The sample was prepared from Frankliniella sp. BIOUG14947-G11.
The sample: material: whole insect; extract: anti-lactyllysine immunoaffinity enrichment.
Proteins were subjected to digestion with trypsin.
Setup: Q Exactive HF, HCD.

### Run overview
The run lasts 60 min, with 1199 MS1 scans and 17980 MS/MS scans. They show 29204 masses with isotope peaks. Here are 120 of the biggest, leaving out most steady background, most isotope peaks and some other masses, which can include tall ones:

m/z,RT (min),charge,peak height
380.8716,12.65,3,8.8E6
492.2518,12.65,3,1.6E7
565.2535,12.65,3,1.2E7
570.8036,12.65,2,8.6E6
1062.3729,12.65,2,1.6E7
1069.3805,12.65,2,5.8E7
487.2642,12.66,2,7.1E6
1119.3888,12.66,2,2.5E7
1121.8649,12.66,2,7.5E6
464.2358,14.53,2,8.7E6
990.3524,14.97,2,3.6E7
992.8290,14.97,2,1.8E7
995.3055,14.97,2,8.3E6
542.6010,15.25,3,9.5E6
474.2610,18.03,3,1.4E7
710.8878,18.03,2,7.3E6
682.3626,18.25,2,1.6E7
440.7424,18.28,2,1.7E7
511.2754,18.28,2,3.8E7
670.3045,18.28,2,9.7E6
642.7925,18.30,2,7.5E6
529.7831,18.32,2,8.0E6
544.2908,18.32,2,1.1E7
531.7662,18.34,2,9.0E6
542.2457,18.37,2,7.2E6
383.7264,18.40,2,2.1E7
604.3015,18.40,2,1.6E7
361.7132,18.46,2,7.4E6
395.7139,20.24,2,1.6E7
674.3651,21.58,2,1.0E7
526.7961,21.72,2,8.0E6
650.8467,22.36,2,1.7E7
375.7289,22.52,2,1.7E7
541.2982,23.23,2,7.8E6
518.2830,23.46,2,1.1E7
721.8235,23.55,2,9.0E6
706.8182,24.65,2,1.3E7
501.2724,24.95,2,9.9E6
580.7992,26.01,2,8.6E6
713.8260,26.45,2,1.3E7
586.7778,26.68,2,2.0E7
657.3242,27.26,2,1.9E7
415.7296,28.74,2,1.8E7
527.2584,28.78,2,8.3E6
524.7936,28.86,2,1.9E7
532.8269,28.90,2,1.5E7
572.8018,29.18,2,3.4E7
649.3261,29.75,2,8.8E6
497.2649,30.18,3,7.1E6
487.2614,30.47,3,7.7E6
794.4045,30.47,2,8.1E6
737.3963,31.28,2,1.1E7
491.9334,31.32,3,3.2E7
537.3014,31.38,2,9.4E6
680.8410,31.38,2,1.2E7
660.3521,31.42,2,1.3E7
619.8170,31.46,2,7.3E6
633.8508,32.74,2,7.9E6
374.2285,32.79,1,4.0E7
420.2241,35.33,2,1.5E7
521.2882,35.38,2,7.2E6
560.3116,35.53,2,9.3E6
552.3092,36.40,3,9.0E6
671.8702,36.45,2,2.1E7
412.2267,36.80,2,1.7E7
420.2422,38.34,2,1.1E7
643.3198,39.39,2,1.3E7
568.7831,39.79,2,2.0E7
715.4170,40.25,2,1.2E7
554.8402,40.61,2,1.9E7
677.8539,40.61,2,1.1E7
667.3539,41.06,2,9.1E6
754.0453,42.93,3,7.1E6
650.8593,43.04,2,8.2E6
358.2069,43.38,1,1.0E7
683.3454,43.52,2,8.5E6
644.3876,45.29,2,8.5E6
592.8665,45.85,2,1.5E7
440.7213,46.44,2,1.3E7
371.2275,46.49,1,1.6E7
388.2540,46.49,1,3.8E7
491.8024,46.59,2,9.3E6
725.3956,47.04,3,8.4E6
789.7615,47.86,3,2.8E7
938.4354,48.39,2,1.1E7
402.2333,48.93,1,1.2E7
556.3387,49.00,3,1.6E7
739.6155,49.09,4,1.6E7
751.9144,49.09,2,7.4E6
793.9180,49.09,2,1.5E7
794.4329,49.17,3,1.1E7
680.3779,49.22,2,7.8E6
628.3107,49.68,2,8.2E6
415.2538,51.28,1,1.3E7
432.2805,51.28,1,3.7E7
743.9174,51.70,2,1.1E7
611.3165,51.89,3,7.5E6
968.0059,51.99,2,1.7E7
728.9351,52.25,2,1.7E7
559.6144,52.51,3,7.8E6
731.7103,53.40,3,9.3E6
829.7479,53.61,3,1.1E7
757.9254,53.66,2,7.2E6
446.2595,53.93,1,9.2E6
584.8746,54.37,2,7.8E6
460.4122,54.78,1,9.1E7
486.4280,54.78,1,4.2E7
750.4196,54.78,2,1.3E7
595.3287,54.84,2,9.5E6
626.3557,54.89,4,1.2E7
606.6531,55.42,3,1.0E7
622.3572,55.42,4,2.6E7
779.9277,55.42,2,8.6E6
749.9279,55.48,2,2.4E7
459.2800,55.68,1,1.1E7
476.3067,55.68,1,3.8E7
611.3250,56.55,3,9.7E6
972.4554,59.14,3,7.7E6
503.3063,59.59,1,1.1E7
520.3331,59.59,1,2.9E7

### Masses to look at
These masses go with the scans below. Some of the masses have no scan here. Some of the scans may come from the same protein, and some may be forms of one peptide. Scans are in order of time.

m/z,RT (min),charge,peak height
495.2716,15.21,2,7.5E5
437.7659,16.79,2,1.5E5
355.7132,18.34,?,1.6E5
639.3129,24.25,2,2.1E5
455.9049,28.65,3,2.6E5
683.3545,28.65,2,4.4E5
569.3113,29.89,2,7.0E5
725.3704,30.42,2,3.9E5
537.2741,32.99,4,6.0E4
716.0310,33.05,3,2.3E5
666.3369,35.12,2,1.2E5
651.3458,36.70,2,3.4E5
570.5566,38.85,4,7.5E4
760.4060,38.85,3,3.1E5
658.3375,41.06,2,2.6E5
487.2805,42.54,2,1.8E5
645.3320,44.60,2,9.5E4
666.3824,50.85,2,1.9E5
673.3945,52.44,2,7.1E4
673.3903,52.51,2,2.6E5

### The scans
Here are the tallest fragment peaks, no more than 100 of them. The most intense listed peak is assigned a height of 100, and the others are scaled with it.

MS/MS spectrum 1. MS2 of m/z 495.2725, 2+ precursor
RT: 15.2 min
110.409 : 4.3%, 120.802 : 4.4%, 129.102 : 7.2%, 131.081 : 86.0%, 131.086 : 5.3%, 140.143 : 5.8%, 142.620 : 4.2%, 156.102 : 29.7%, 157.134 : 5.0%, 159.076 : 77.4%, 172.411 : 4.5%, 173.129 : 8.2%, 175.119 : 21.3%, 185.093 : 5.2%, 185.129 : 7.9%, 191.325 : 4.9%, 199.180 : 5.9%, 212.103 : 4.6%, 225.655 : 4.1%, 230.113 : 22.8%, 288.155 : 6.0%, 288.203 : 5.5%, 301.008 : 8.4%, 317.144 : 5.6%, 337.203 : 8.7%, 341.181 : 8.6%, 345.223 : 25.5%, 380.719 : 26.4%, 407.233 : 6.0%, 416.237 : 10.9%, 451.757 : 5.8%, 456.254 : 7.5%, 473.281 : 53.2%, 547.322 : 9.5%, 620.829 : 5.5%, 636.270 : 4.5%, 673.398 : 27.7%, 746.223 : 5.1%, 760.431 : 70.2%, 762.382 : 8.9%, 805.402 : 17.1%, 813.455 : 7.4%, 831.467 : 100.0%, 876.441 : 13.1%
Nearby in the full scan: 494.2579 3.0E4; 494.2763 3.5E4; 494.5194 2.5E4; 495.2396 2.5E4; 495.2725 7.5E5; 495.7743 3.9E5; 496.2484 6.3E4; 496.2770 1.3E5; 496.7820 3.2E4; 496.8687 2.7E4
Identified fragments: a2 (131.081); b2 (159.076); y1 (175.119); b3-H2O (212.103); b3 (230.113); int(SK[Lactyl]) (288.155); y2 (288.203); b4 (317.144); y5++ (337.203); y3 (345.223); y6++ (380.719); y7-H2O++ (407.233); y7++ (416.237); y8++ (451.757); y4-NH3 (456.254); y4 (473.281); y5 (673.398); y6 (760.431); y7-H2O (813.455); y7 (831.467)
Possible identities:
1. SAASK[Lactyl]QGIR (prob. 90%)

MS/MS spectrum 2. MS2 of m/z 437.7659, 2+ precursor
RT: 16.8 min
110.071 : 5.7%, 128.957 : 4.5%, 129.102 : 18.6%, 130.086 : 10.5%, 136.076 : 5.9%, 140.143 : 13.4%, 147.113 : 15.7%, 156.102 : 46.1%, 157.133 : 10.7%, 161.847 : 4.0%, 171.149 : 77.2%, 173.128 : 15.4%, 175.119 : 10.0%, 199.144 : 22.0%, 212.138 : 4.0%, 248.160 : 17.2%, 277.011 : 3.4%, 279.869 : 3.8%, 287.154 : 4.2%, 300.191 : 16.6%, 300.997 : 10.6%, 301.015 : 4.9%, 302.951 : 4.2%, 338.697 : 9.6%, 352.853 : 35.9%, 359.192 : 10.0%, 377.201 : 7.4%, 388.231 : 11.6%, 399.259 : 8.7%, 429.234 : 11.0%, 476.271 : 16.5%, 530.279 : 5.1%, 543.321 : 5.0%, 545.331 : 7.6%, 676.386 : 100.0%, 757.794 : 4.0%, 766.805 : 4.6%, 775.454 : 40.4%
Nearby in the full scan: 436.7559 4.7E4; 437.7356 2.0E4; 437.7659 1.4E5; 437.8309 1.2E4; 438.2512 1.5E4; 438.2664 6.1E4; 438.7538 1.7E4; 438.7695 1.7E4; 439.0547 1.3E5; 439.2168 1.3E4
Identified fragments: y1-H2O (129.102); y1-NH3 (130.086); y1 (147.113); a2 (171.149); b2 (199.144); y2 (248.160); int(VK[Lactyl]) (300.191); y5++ (338.697); y3-H2O (359.192); y3 (377.201); y6++ (388.231); b3 (399.259); int(K[Lactyl]VE) (429.234); y4 (476.271); int(K[Lactyl]VET) (530.279); y5 (676.386); y6 (775.454)
Possible identities:
1. VVK[Lactyl]VETK (prob. 90%)

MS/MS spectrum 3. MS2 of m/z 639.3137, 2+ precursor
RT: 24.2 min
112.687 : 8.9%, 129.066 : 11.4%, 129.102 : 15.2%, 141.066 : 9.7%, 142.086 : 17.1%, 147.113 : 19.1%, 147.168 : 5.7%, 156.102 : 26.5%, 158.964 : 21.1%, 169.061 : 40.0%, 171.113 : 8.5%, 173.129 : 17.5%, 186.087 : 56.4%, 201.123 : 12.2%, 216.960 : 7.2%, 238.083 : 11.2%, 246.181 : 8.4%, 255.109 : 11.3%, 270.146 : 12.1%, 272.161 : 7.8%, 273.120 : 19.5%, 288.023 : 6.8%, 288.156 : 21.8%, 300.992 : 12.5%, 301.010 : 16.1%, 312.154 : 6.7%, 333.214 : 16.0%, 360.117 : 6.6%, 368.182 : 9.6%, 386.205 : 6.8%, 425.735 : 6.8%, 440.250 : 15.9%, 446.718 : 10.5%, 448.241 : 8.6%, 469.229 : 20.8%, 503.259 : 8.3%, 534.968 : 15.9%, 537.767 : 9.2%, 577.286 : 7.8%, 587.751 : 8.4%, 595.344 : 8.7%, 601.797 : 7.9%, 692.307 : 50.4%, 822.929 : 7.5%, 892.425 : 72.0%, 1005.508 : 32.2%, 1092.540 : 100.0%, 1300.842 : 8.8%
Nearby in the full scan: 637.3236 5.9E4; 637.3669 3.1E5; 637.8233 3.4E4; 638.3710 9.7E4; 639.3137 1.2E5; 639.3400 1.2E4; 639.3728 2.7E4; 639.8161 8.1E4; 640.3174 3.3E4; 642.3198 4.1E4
Identified fragments: y1-H2O (129.102); y1 (147.113); b2-NH3 (169.061); int(SL-CO) (173.129); b2 (186.087); int(SL) (201.123); y2 (246.181); b3-H2O (255.109); b3 (273.120); y3 (333.214); b4 (386.205); y7++ (446.718); y4 (448.241); y8++ (503.259); y9-H2O++ (537.767); y5 (577.286); y10-H2O++ (601.797); y6 (692.307); y7 (892.425); y8 (1005.508); y9 (1092.540)
Possible identities:
1. GQSLK[Lactyl]DEDSVK (prob. 90%)

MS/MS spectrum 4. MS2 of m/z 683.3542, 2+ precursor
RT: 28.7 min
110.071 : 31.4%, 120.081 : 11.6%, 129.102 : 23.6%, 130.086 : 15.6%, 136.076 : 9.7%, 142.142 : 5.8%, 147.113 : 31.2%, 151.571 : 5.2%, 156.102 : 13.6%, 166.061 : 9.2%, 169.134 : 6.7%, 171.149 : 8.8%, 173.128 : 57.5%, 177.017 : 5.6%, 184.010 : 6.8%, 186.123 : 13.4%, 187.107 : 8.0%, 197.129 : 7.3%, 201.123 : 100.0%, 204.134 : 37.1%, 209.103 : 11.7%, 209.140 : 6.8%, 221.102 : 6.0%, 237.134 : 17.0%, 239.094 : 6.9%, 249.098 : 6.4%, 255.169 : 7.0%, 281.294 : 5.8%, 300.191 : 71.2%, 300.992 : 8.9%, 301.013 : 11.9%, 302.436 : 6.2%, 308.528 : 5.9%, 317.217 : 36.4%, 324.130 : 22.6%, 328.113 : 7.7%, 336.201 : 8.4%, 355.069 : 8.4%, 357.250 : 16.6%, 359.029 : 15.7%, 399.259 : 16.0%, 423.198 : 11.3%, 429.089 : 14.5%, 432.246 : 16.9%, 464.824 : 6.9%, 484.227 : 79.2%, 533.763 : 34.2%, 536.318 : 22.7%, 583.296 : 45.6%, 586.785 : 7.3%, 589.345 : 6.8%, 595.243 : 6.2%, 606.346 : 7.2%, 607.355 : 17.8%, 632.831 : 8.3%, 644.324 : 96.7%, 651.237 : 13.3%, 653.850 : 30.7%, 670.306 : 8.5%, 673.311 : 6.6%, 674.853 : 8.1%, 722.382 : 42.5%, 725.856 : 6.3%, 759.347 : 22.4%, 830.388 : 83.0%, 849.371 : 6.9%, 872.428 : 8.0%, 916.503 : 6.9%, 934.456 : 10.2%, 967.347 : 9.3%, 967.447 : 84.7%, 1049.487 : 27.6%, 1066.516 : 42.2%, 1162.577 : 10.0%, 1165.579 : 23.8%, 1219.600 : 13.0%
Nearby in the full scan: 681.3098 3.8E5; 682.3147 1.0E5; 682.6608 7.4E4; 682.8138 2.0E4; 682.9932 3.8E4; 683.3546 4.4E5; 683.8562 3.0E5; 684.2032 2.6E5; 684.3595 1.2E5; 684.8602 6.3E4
Identified fragments: immonium H (110.071); y1-H2O (129.102); y1-NH3 (130.086); y1 (147.113); a2 (173.128); y2-H2O (186.123); y2-NH3 (187.107); b2 (201.123); y2 (204.134); int(HA) (209.103); int(VH-CO) (209.140); int(VH) (237.134); b3 (300.191); y3 (317.217); int(HAD) (324.130); int(DPD) (328.113); int(VVH) (336.201); b4 (399.259); int(VHAD) (423.198); y4 (432.246); y9++ (484.227); y10++ (533.763); b5 (536.318); y11++ (583.296); b6-H2O (589.345); b6 (607.355); y12++ (632.831); y6 (644.324); b7 (722.382); y7 (759.347); y8 (830.388); b9 (934.456); y9 (967.447); b10 (1049.487); y10 (1066.516); b11 (1162.577); y11 (1165.579); b12 (1219.600)
Possible identities:
1. TVVVHADPDDLGK (prob. 99%)

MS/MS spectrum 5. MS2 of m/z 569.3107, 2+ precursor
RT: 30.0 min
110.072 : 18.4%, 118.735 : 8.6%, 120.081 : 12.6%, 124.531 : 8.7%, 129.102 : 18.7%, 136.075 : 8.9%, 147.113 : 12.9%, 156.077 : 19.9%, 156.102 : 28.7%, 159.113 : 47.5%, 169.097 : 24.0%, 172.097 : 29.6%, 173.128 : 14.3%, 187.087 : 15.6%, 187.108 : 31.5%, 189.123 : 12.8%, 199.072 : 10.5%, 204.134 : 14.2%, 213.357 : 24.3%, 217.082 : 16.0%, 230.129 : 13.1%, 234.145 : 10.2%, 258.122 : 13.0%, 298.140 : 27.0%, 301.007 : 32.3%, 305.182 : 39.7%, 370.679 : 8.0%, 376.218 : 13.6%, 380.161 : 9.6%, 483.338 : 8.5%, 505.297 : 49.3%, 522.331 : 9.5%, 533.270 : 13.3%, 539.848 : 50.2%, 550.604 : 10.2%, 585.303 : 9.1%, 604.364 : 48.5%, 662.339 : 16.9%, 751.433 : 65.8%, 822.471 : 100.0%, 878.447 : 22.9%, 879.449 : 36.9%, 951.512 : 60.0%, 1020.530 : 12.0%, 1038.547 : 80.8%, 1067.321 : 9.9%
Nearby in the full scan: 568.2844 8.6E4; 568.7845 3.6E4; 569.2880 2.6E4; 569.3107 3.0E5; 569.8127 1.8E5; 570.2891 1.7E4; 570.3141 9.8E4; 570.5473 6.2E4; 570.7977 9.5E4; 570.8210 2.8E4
Identified fragments: immonium F (120.081); y1-H2O (129.102); y1 (147.113); a2 (159.113); b2-H2O (169.097); b2 (187.108); int(SE-H2O) (199.072); y2 (204.134); int(SE) (217.082); b3-H2O (298.140); y3 (305.182); y6++ (376.218); y4 (505.297); y5 (604.364); y6 (751.433); y7 (822.471); y8 (951.512); y9-H2O (1020.530); y9 (1038.547)
Possible identities:
1. VSEAFVK[Lactyl]TGK (prob. 90%)

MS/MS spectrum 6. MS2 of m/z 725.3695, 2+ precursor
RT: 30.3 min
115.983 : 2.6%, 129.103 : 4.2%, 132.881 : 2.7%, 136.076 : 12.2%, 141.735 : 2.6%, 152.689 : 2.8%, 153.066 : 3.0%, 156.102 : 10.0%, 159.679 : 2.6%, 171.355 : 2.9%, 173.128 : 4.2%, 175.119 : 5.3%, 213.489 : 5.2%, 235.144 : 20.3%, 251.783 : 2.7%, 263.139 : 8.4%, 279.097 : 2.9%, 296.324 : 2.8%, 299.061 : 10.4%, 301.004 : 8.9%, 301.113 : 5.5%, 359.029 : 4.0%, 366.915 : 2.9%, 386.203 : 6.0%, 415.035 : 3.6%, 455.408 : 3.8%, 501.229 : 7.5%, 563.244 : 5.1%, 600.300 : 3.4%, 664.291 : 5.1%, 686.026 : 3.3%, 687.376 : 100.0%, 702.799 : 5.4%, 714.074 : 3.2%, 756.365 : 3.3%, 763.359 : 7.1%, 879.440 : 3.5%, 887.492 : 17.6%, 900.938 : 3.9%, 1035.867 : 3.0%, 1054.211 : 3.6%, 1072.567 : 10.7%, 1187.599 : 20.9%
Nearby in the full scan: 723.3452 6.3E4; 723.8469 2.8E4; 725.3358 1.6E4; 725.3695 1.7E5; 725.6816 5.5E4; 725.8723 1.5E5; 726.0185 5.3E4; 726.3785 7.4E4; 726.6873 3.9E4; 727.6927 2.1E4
Identified fragments: immonium Y (136.076); y1 (175.119); a2 (235.144); b2 (263.139); int(YD) (279.097); int(DGQ) (301.113); int(GQK[Lactyl]) (386.203); b9-NH3++ (501.229); b5 (563.244); y7 (687.376); b6 (763.359); y8 (887.492); y10 (1072.567); y11 (1187.599)
Possible identities:
1. VYDGQK[Lactyl]PGTSGLR (prob. 40%)

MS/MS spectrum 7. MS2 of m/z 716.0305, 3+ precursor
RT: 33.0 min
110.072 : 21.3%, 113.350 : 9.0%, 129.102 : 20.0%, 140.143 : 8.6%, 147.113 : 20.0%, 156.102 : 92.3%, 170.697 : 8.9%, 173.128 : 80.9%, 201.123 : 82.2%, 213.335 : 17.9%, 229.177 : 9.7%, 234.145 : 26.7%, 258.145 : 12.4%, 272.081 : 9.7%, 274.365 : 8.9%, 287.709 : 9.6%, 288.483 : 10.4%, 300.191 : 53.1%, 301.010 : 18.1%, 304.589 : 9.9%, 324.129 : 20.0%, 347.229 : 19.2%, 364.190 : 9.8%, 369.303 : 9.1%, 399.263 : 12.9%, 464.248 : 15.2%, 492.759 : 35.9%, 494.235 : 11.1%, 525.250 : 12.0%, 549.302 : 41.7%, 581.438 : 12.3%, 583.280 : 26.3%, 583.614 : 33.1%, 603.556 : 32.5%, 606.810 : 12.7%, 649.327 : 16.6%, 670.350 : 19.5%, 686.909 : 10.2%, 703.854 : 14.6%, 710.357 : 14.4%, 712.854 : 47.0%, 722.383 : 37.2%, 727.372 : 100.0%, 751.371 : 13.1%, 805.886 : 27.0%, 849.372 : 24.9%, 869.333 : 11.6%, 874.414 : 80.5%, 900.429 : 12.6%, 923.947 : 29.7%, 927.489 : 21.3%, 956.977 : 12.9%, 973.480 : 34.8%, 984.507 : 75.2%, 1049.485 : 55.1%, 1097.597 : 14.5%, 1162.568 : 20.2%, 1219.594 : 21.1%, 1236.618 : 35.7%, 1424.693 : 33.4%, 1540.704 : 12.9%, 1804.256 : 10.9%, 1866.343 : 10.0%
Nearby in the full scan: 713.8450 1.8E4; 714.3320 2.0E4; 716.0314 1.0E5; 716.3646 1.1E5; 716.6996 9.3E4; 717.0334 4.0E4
Against scan 4, the neutral mass is about 780.38 Da heavier. Shared peaks include scan 4's b2, b3, b4, b7, b10, b11, b12 and y1. Shifted by that mass, divided by the ion's charge: scan 4's y2 to 984.507 (y9 here), y3 to 1097.597 (y10 here), y6 to 1424.693 (y13 here), y9++ to 874.414 (y16++ here), y10++ to 923.947 (y17++ here).
Identified fragments: immonium H (110.072); y1-H2O (129.102); y1 (147.113); a2 (173.128); b2 (201.123); y2 (234.145); int(GK[Lactyl]) (258.145); b3 (300.191); int(HAD) (324.129); y3 (347.229); y7++ (364.190); b4 (399.263); y8++ (464.248); y9++ (492.759); b10++ (525.250); y10++ (549.302); y11++ (606.810); y18+++ (649.327); y6 (670.350); y13-H2O++ (703.854); b13++ (710.357); y13++ (712.854); b7 (722.383); y7 (727.372); y15++ (805.886); y16++ (874.414); b17++ (900.429); y17++ (923.947); y8 (927.489); b18++ (956.977); y18++ (973.480); y9 (984.507); b10 (1049.485); y10 (1097.597); b11 (1162.568); b12 (1219.594); y13 (1424.693)
Possible identities:
1. TVVVHADPDDLGK[Lactyl]GGHELSK (prob. 90%)

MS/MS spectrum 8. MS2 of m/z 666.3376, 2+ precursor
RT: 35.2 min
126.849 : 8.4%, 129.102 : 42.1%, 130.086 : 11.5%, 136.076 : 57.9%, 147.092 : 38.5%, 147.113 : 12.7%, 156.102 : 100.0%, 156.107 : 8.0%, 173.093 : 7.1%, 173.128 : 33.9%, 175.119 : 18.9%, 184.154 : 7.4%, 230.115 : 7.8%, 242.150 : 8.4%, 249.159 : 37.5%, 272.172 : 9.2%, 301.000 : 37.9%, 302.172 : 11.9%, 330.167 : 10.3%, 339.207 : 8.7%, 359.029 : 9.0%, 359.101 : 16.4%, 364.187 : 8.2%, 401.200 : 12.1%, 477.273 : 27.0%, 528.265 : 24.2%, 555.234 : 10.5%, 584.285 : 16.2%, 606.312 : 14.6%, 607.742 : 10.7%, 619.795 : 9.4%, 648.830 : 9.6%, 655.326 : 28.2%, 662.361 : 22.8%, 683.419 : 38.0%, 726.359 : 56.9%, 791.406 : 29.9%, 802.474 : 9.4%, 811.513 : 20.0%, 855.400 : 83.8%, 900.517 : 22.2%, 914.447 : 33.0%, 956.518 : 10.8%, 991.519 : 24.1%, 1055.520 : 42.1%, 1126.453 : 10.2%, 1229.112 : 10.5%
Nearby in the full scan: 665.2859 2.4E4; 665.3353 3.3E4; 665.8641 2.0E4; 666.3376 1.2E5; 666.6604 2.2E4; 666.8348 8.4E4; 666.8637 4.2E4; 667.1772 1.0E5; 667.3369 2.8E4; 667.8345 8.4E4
Identified fragments: immonium Y (136.076); y1 (175.119); int(AAV) (242.150); a2 (249.159); int(K[Lactyl]EA) (401.200); b3 (477.273); y8++ (528.265); y4 (584.285); b4 (606.312); y5 (655.326); y6-CH4SO (662.361); y6 (726.359); y7-CH4SO (791.406); y7 (855.400); y8-CH4SO (991.519); y8 (1055.520)
Possible identities:
1. LYK[Lactyl]EAAVM[Oxidation]YR (prob. 90%)

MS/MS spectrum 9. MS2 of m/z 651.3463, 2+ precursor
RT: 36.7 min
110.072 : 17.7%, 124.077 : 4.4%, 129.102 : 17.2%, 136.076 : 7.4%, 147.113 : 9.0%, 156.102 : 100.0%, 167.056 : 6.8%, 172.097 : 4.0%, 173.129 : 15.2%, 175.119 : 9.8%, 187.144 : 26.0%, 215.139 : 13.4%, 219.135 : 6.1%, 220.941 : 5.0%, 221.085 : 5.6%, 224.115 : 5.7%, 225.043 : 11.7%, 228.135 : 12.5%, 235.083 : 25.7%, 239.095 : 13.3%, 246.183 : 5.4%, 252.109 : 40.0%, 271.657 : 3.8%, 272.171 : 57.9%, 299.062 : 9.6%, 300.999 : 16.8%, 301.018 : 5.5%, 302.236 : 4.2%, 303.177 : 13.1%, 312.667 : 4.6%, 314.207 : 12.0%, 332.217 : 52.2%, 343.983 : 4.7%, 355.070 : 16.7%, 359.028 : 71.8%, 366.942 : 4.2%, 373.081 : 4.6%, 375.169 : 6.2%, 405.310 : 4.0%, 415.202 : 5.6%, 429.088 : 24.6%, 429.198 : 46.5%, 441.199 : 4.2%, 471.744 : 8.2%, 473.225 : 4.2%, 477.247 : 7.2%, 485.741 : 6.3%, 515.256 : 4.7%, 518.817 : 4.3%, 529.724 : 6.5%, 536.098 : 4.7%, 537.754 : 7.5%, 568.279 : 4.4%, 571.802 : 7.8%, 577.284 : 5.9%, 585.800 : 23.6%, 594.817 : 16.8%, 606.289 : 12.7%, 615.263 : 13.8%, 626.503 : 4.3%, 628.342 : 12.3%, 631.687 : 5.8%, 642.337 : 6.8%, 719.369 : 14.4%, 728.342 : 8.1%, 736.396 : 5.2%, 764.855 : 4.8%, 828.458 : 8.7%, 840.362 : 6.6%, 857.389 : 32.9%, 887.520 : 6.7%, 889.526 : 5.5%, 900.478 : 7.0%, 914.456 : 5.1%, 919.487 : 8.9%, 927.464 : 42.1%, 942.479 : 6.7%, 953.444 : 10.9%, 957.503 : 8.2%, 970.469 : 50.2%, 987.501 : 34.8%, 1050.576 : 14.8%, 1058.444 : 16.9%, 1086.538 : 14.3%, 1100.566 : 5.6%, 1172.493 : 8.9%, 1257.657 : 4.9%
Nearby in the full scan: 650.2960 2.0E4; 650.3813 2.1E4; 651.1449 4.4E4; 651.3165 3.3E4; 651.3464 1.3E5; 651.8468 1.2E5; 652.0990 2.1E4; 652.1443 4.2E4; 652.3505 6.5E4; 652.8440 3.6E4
Identified fragments: immonium H (110.072); a2 (224.115); b2-NH3 (235.083); b2 (252.109); y2-H2O (314.207); y2 (332.217); b7++ (429.198); int(PEHI) (477.247); b8++ (485.741); b9-NH3++ (577.284); b9++ (585.800); int(PEHIE) (606.289); b5 (615.263); precursor-H2O++ (642.337); int(PEHIEI) (719.369); b6 (728.342); b7-NH3 (840.362); b7 (857.389); a8 (942.479); b8-NH3 (953.444); b8 (970.469); y8 (1050.576)
Possible identities:
1. NHPEHIEIK[Lactyl]L (prob. 90%)

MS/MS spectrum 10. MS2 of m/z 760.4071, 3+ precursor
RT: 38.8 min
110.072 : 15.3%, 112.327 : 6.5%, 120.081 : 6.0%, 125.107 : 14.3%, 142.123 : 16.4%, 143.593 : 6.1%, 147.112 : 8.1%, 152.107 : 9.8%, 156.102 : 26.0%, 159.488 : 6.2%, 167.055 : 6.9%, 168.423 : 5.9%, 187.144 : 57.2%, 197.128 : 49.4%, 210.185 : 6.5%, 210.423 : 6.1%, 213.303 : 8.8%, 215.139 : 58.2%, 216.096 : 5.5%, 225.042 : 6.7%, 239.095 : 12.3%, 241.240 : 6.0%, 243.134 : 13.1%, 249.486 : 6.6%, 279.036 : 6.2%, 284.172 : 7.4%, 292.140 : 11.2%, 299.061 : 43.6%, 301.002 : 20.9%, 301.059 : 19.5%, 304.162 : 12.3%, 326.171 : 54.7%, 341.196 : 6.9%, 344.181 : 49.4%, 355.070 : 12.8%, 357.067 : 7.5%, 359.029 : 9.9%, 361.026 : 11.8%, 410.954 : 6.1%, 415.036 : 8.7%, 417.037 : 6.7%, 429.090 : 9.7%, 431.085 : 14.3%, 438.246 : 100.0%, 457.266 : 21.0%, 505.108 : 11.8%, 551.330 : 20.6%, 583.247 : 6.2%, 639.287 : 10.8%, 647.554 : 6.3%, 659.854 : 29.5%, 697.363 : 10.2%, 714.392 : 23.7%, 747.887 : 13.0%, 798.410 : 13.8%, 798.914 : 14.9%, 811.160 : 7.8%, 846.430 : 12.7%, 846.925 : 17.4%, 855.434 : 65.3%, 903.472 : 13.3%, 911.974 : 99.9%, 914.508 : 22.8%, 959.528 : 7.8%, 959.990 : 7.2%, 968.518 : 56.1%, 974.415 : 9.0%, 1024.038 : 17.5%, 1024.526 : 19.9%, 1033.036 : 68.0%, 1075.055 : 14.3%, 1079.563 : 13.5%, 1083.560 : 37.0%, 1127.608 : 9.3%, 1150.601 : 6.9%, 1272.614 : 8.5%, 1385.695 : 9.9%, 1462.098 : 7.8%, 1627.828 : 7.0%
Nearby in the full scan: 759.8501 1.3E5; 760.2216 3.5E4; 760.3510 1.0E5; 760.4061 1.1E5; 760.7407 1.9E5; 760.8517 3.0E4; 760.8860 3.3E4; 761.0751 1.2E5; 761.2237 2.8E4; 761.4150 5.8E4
Identified fragments: immonium H (110.072); y1 (147.112); a2 (187.144); b2-H2O (197.128); b2 (215.139); int(NT) (216.096); int(EI) (243.134); y2 (284.172); int(PGH) (292.140); b3-H2O (326.171); y3 (341.196); b3 (344.181); y4 (438.246); b4 (457.266); y5 (551.330); y11++ (697.363); y6 (714.392); y12++ (747.887); y13++ (798.410); y13++ isotope (798.914); y14-H2O++ (846.430); y14-NH3++ (846.925); y14++ (855.434); y15++ (911.974); y7 (914.508); y16++ (968.518); y17-H2O++ (1024.038); y17-NH3++ (1024.526); y17++ (1033.036); y18-NH3++ (1075.055); y18++ (1083.560)
Possible identities:
1. LTEIINTTHENVK[Lactyl]YLPGHK (prob. 90%)

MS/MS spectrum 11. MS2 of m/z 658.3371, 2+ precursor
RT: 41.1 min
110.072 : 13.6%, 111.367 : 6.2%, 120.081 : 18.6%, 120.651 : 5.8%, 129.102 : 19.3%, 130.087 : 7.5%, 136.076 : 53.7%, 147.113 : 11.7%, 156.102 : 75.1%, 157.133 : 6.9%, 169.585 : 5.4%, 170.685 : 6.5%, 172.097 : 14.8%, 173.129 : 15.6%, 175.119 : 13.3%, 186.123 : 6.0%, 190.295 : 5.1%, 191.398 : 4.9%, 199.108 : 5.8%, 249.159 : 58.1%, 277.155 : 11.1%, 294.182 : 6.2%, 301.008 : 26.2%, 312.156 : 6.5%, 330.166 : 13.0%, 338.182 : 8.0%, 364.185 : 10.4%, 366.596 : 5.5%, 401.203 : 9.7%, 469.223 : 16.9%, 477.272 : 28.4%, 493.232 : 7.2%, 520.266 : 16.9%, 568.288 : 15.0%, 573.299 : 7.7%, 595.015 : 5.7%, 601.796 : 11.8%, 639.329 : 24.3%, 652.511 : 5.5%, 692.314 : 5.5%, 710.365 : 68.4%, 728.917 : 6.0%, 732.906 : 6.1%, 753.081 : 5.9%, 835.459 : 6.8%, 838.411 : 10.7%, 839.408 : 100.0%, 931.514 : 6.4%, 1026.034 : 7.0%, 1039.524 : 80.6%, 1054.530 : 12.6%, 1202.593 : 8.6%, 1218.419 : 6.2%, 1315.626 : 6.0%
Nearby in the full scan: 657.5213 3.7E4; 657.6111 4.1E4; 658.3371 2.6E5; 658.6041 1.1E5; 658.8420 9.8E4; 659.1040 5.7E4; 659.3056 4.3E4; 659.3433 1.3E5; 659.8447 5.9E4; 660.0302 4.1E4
Compared with scan 8, this peptide measures about 16.00 Da lighter. Shared peaks include that scan's b3 and y1. Shifted by that mass: that scan's y4 to 568.288, y5 to 639.329, y6 to 710.365, y7 to 839.408, y8 to 1039.524.
Identified fragments: immonium Y (136.076); y1 (175.119); a2 (249.159); b2 (277.155); int(K[Lactyl]E-H2O) (312.156); int(K[Lactyl]E) (330.166); y2 (338.182); int(YK[Lactyl]) (364.185); int(K[Lactyl]EA) (401.203); y3 (469.223); b3 (477.272); int(YK[Lactyl]E) (493.232); y8++ (520.266); y4 (568.288); y9++ (601.796); y5 (639.329); y6 (710.365); y7 (839.408); y8 (1039.524); y9 (1202.593)
Possible identities:
1. LYK[Lactyl]EAAVMYR (prob. 90%)

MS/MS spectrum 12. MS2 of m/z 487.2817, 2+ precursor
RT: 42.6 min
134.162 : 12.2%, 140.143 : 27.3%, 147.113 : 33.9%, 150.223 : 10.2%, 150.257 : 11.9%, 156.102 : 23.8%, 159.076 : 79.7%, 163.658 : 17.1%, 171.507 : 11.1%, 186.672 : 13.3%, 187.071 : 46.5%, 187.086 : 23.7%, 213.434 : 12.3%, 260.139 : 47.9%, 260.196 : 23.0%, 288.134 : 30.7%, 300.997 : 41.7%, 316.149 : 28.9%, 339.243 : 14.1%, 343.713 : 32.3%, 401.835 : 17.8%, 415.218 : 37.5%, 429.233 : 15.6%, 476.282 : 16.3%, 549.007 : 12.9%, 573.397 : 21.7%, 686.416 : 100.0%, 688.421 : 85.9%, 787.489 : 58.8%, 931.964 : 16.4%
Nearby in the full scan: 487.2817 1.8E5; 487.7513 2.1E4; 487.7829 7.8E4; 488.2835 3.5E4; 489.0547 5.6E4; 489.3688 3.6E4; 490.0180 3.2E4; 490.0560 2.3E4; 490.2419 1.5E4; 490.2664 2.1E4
Identified fragments: y1 (147.113); a2 (159.076); b2 (187.071); y2 (260.196); int(VDK[Lactyl]) (415.218); int(DK[Lactyl]I) (429.233); y4 (573.397); y5 (688.421); y6 (787.489)
Possible identities:
1. DAVDK[Lactyl]IIK (prob. 90%)

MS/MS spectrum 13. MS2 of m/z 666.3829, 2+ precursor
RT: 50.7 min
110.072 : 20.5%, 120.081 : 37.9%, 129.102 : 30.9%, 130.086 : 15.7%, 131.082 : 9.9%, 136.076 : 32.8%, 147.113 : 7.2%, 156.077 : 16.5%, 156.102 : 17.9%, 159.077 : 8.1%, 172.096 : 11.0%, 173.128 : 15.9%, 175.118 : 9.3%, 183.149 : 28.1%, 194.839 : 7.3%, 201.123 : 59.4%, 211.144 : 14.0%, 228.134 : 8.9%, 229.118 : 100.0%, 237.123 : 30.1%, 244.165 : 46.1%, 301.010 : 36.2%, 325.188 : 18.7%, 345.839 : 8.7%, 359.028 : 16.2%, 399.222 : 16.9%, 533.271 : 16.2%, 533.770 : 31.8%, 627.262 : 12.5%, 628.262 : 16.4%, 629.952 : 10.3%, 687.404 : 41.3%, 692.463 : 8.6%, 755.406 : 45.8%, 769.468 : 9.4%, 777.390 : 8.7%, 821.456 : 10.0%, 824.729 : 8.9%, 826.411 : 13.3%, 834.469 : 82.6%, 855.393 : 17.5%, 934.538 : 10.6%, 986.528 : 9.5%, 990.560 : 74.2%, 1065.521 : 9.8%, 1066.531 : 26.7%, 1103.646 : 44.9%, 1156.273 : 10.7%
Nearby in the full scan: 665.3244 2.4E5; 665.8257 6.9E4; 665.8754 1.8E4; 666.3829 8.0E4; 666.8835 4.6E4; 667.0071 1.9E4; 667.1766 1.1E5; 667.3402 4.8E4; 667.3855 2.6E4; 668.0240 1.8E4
Identified fragments: immonium F (120.081); y1-H2O (129.102); y1-NH3 (130.086); y1 (147.113); a2 (201.123); b2 (229.118); y2 (244.165); b4 (399.222); y6 (687.404); y7 (834.469); y9 (990.560); y10 (1103.646)
Possible identities:
1. VEIGVFGK[Carboxymethyl]TVPK (prob. 70%)

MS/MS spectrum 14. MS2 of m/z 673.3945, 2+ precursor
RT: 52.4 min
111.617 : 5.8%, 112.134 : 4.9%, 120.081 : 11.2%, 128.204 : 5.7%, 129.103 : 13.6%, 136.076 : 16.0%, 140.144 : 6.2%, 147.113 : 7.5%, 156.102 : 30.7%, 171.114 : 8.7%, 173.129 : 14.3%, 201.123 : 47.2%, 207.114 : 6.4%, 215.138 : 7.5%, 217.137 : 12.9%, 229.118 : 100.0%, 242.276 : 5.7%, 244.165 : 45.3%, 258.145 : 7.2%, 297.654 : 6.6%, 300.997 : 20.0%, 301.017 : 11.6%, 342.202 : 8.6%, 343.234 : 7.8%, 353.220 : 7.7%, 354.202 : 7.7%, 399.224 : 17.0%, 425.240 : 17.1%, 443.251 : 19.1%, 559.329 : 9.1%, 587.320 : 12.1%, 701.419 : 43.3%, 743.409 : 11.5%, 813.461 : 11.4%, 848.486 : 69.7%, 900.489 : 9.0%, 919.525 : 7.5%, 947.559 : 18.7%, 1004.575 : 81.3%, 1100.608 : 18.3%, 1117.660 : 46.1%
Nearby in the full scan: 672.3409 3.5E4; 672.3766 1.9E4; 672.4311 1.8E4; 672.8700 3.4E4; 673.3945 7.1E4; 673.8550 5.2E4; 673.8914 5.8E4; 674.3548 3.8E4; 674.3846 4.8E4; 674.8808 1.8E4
Identified fragments: immonium F (120.081); y1-H2O (129.103); y1 (147.113); int(IG) (171.114); a2 (201.123); b2 (229.118); y2 (244.165); int(GK[Lactyl]) (258.145); b3 (342.202); y3 (343.234); b4 (399.224); y10++ (559.329); y6 (701.419); y7 (848.486); y8 (947.559); y9 (1004.575); y10 (1117.660)
Possible identities:
1. VEIGVFGK[Lactyl]TVPK (prob. 90%)

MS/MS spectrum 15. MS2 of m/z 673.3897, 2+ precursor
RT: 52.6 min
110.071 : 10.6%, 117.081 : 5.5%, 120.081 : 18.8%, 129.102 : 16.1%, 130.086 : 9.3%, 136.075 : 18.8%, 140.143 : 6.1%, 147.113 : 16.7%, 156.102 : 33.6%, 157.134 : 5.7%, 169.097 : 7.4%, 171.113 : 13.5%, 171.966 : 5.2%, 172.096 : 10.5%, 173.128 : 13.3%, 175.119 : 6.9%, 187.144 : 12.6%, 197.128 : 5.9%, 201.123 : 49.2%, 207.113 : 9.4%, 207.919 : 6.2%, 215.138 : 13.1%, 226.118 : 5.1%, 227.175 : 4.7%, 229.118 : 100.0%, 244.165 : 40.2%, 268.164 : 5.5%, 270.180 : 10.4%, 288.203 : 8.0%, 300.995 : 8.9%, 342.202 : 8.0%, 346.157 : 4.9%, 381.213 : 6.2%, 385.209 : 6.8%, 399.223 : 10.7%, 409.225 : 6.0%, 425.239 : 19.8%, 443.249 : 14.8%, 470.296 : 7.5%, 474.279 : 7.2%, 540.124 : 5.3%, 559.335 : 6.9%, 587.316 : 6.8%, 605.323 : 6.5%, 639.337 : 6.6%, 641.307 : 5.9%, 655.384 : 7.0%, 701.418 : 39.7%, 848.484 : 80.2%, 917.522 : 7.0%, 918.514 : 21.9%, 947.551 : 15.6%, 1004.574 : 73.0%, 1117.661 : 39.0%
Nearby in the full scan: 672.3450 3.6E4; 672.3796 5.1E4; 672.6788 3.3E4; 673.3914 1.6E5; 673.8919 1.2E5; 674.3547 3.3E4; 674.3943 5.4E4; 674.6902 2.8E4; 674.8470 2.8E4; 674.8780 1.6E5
Same precursor as scan 14 and at about the same time. Recurring here: scan 14's y1, y2, y6, y7, y8, y9, y10 and y10++.
Identified fragments: immonium F (120.081); y1-H2O (129.102); y1-NH3 (130.086); y1 (147.113); int(IG) (171.113); int(VP) (197.128); a2 (201.123); b2 (229.118); y2 (244.165); int(IGV) (270.180); b3 (342.202); b4-H2O (381.213); b4 (399.223); y8++ (474.279); y10++ (559.335); y6 (701.418); y7 (848.484); y8 (947.551); y9 (1004.574); y10 (1117.661)
Possible identities:
1. VEIGVFGK[Lactyl]TVPK (prob. 75%)

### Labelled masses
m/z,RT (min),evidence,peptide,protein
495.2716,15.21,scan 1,SAASK[Lactyl]QGIR,"phosphoglucomutase (alpha-D-glucose-1,6-bisphosphate-dependent) (A0A6J1TGC4)"
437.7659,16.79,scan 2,VVK[Lactyl]VETK,"phosphoglucomutase (alpha-D-glucose-1,6-bisphosphate-dependent) (A0A6J1TGC4)"
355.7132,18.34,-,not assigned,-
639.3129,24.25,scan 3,GQSLK[Lactyl]DEDSVK,very-long-chain enoyl-CoA reductase (A0A6J1SS28)
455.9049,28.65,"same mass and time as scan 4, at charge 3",TVVVHADPDDLGK,Superoxide dismutase [Cu-Zn] (A0A6J1SVJ6)
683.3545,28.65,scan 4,TVVVHADPDDLGK,Superoxide dismutase [Cu-Zn] (A0A6J1SVJ6)
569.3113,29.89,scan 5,VSEAFVK[Lactyl]TGK,Glycerol-3-phosphate dehydrogenase [NAD(+)] (A0A6J1TNT5)
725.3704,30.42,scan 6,VYDGQK[Lactyl]PGTSGLR (only a guess),"phosphoglucomutase (alpha-D-glucose-1,6-bisphosphate-dependent) (A0A6J1TGC4), if the peptide is right"
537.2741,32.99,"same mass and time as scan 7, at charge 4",TVVVHADPDDLGK[Lactyl]GGHELSK,Superoxide dismutase [Cu-Zn] (A0A6J1SVJ6)
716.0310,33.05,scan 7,TVVVHADPDDLGK[Lactyl]GGHELSK,Superoxide dismutase [Cu-Zn] (A0A6J1SVJ6)
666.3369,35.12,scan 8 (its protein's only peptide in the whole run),LYK[Lactyl]EAAVM[Oxidation]YR,Elongator complex protein 1 (A0A6J1SAR8) (rests on one peptide)
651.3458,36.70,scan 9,NHPEHIEIK[Lactyl]L,Glycerol-3-phosphate dehydrogenase [NAD(+)] (A0A6J1TNT5)
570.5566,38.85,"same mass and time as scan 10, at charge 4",LTEIINTTHENVK[Lactyl]YLPGHK,Glycerol-3-phosphate dehydrogenase [NAD(+)] (A0A6J1TNT5)
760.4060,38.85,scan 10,LTEIINTTHENVK[Lactyl]YLPGHK,Glycerol-3-phosphate dehydrogenase [NAD(+)] (A0A6J1TNT5)
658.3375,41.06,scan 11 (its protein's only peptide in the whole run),LYK[Lactyl]EAAVMYR,Elongator complex protein 1 (A0A6J1SAR8) (rests on one peptide)
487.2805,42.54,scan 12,DAVDK[Lactyl]IIK,"phosphoglucomutase (alpha-D-glucose-1,6-bisphosphate-dependent) (A0A6J1TGC4)"
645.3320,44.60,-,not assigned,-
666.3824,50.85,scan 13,VEIGVFGK[Carboxymethyl]TVPK (uncertain),"Peptidyl-prolyl cis-trans isomerase (A0A6J1SRT3), if the peptide is right"
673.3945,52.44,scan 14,VEIGVFGK[Lactyl]TVPK,Peptidyl-prolyl cis-trans isomerase (A0A6J1SRT3)
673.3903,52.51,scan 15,VEIGVFGK[Lactyl]TVPK (uncertain),"Peptidyl-prolyl cis-trans isomerase (A0A6J1SRT3), if the peptide is right"

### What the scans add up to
- Scans 1, 2 and 12: 3 peptides of phosphoglucomutase (alpha-D-glucose-1,6-bisphosphate-dependent) (LOC113216737, A0A6J1TGC4, Frankliniella occidentalis). These scans cover residues 5-11, 68-75 and 478-486 of its 557 residues. Scan 6 may belong here too.
- Scans 4 and 7: 2 peptides of Superoxide dismutase [Cu-Zn] (LOC113211210, A0A6J1SVJ6, Frankliniella occidentalis). These scans cover residues 116-135 of its 154 residues.
- Scans 5, 9 and 10: 3 peptides of Glycerol-3-phosphate dehydrogenase [NAD(+)] (LOC113217463, A0A6J1TNT5, Frankliniella occidentalis). These scans cover residues 51-69, 274-283 and 345-354 of its 354 residues.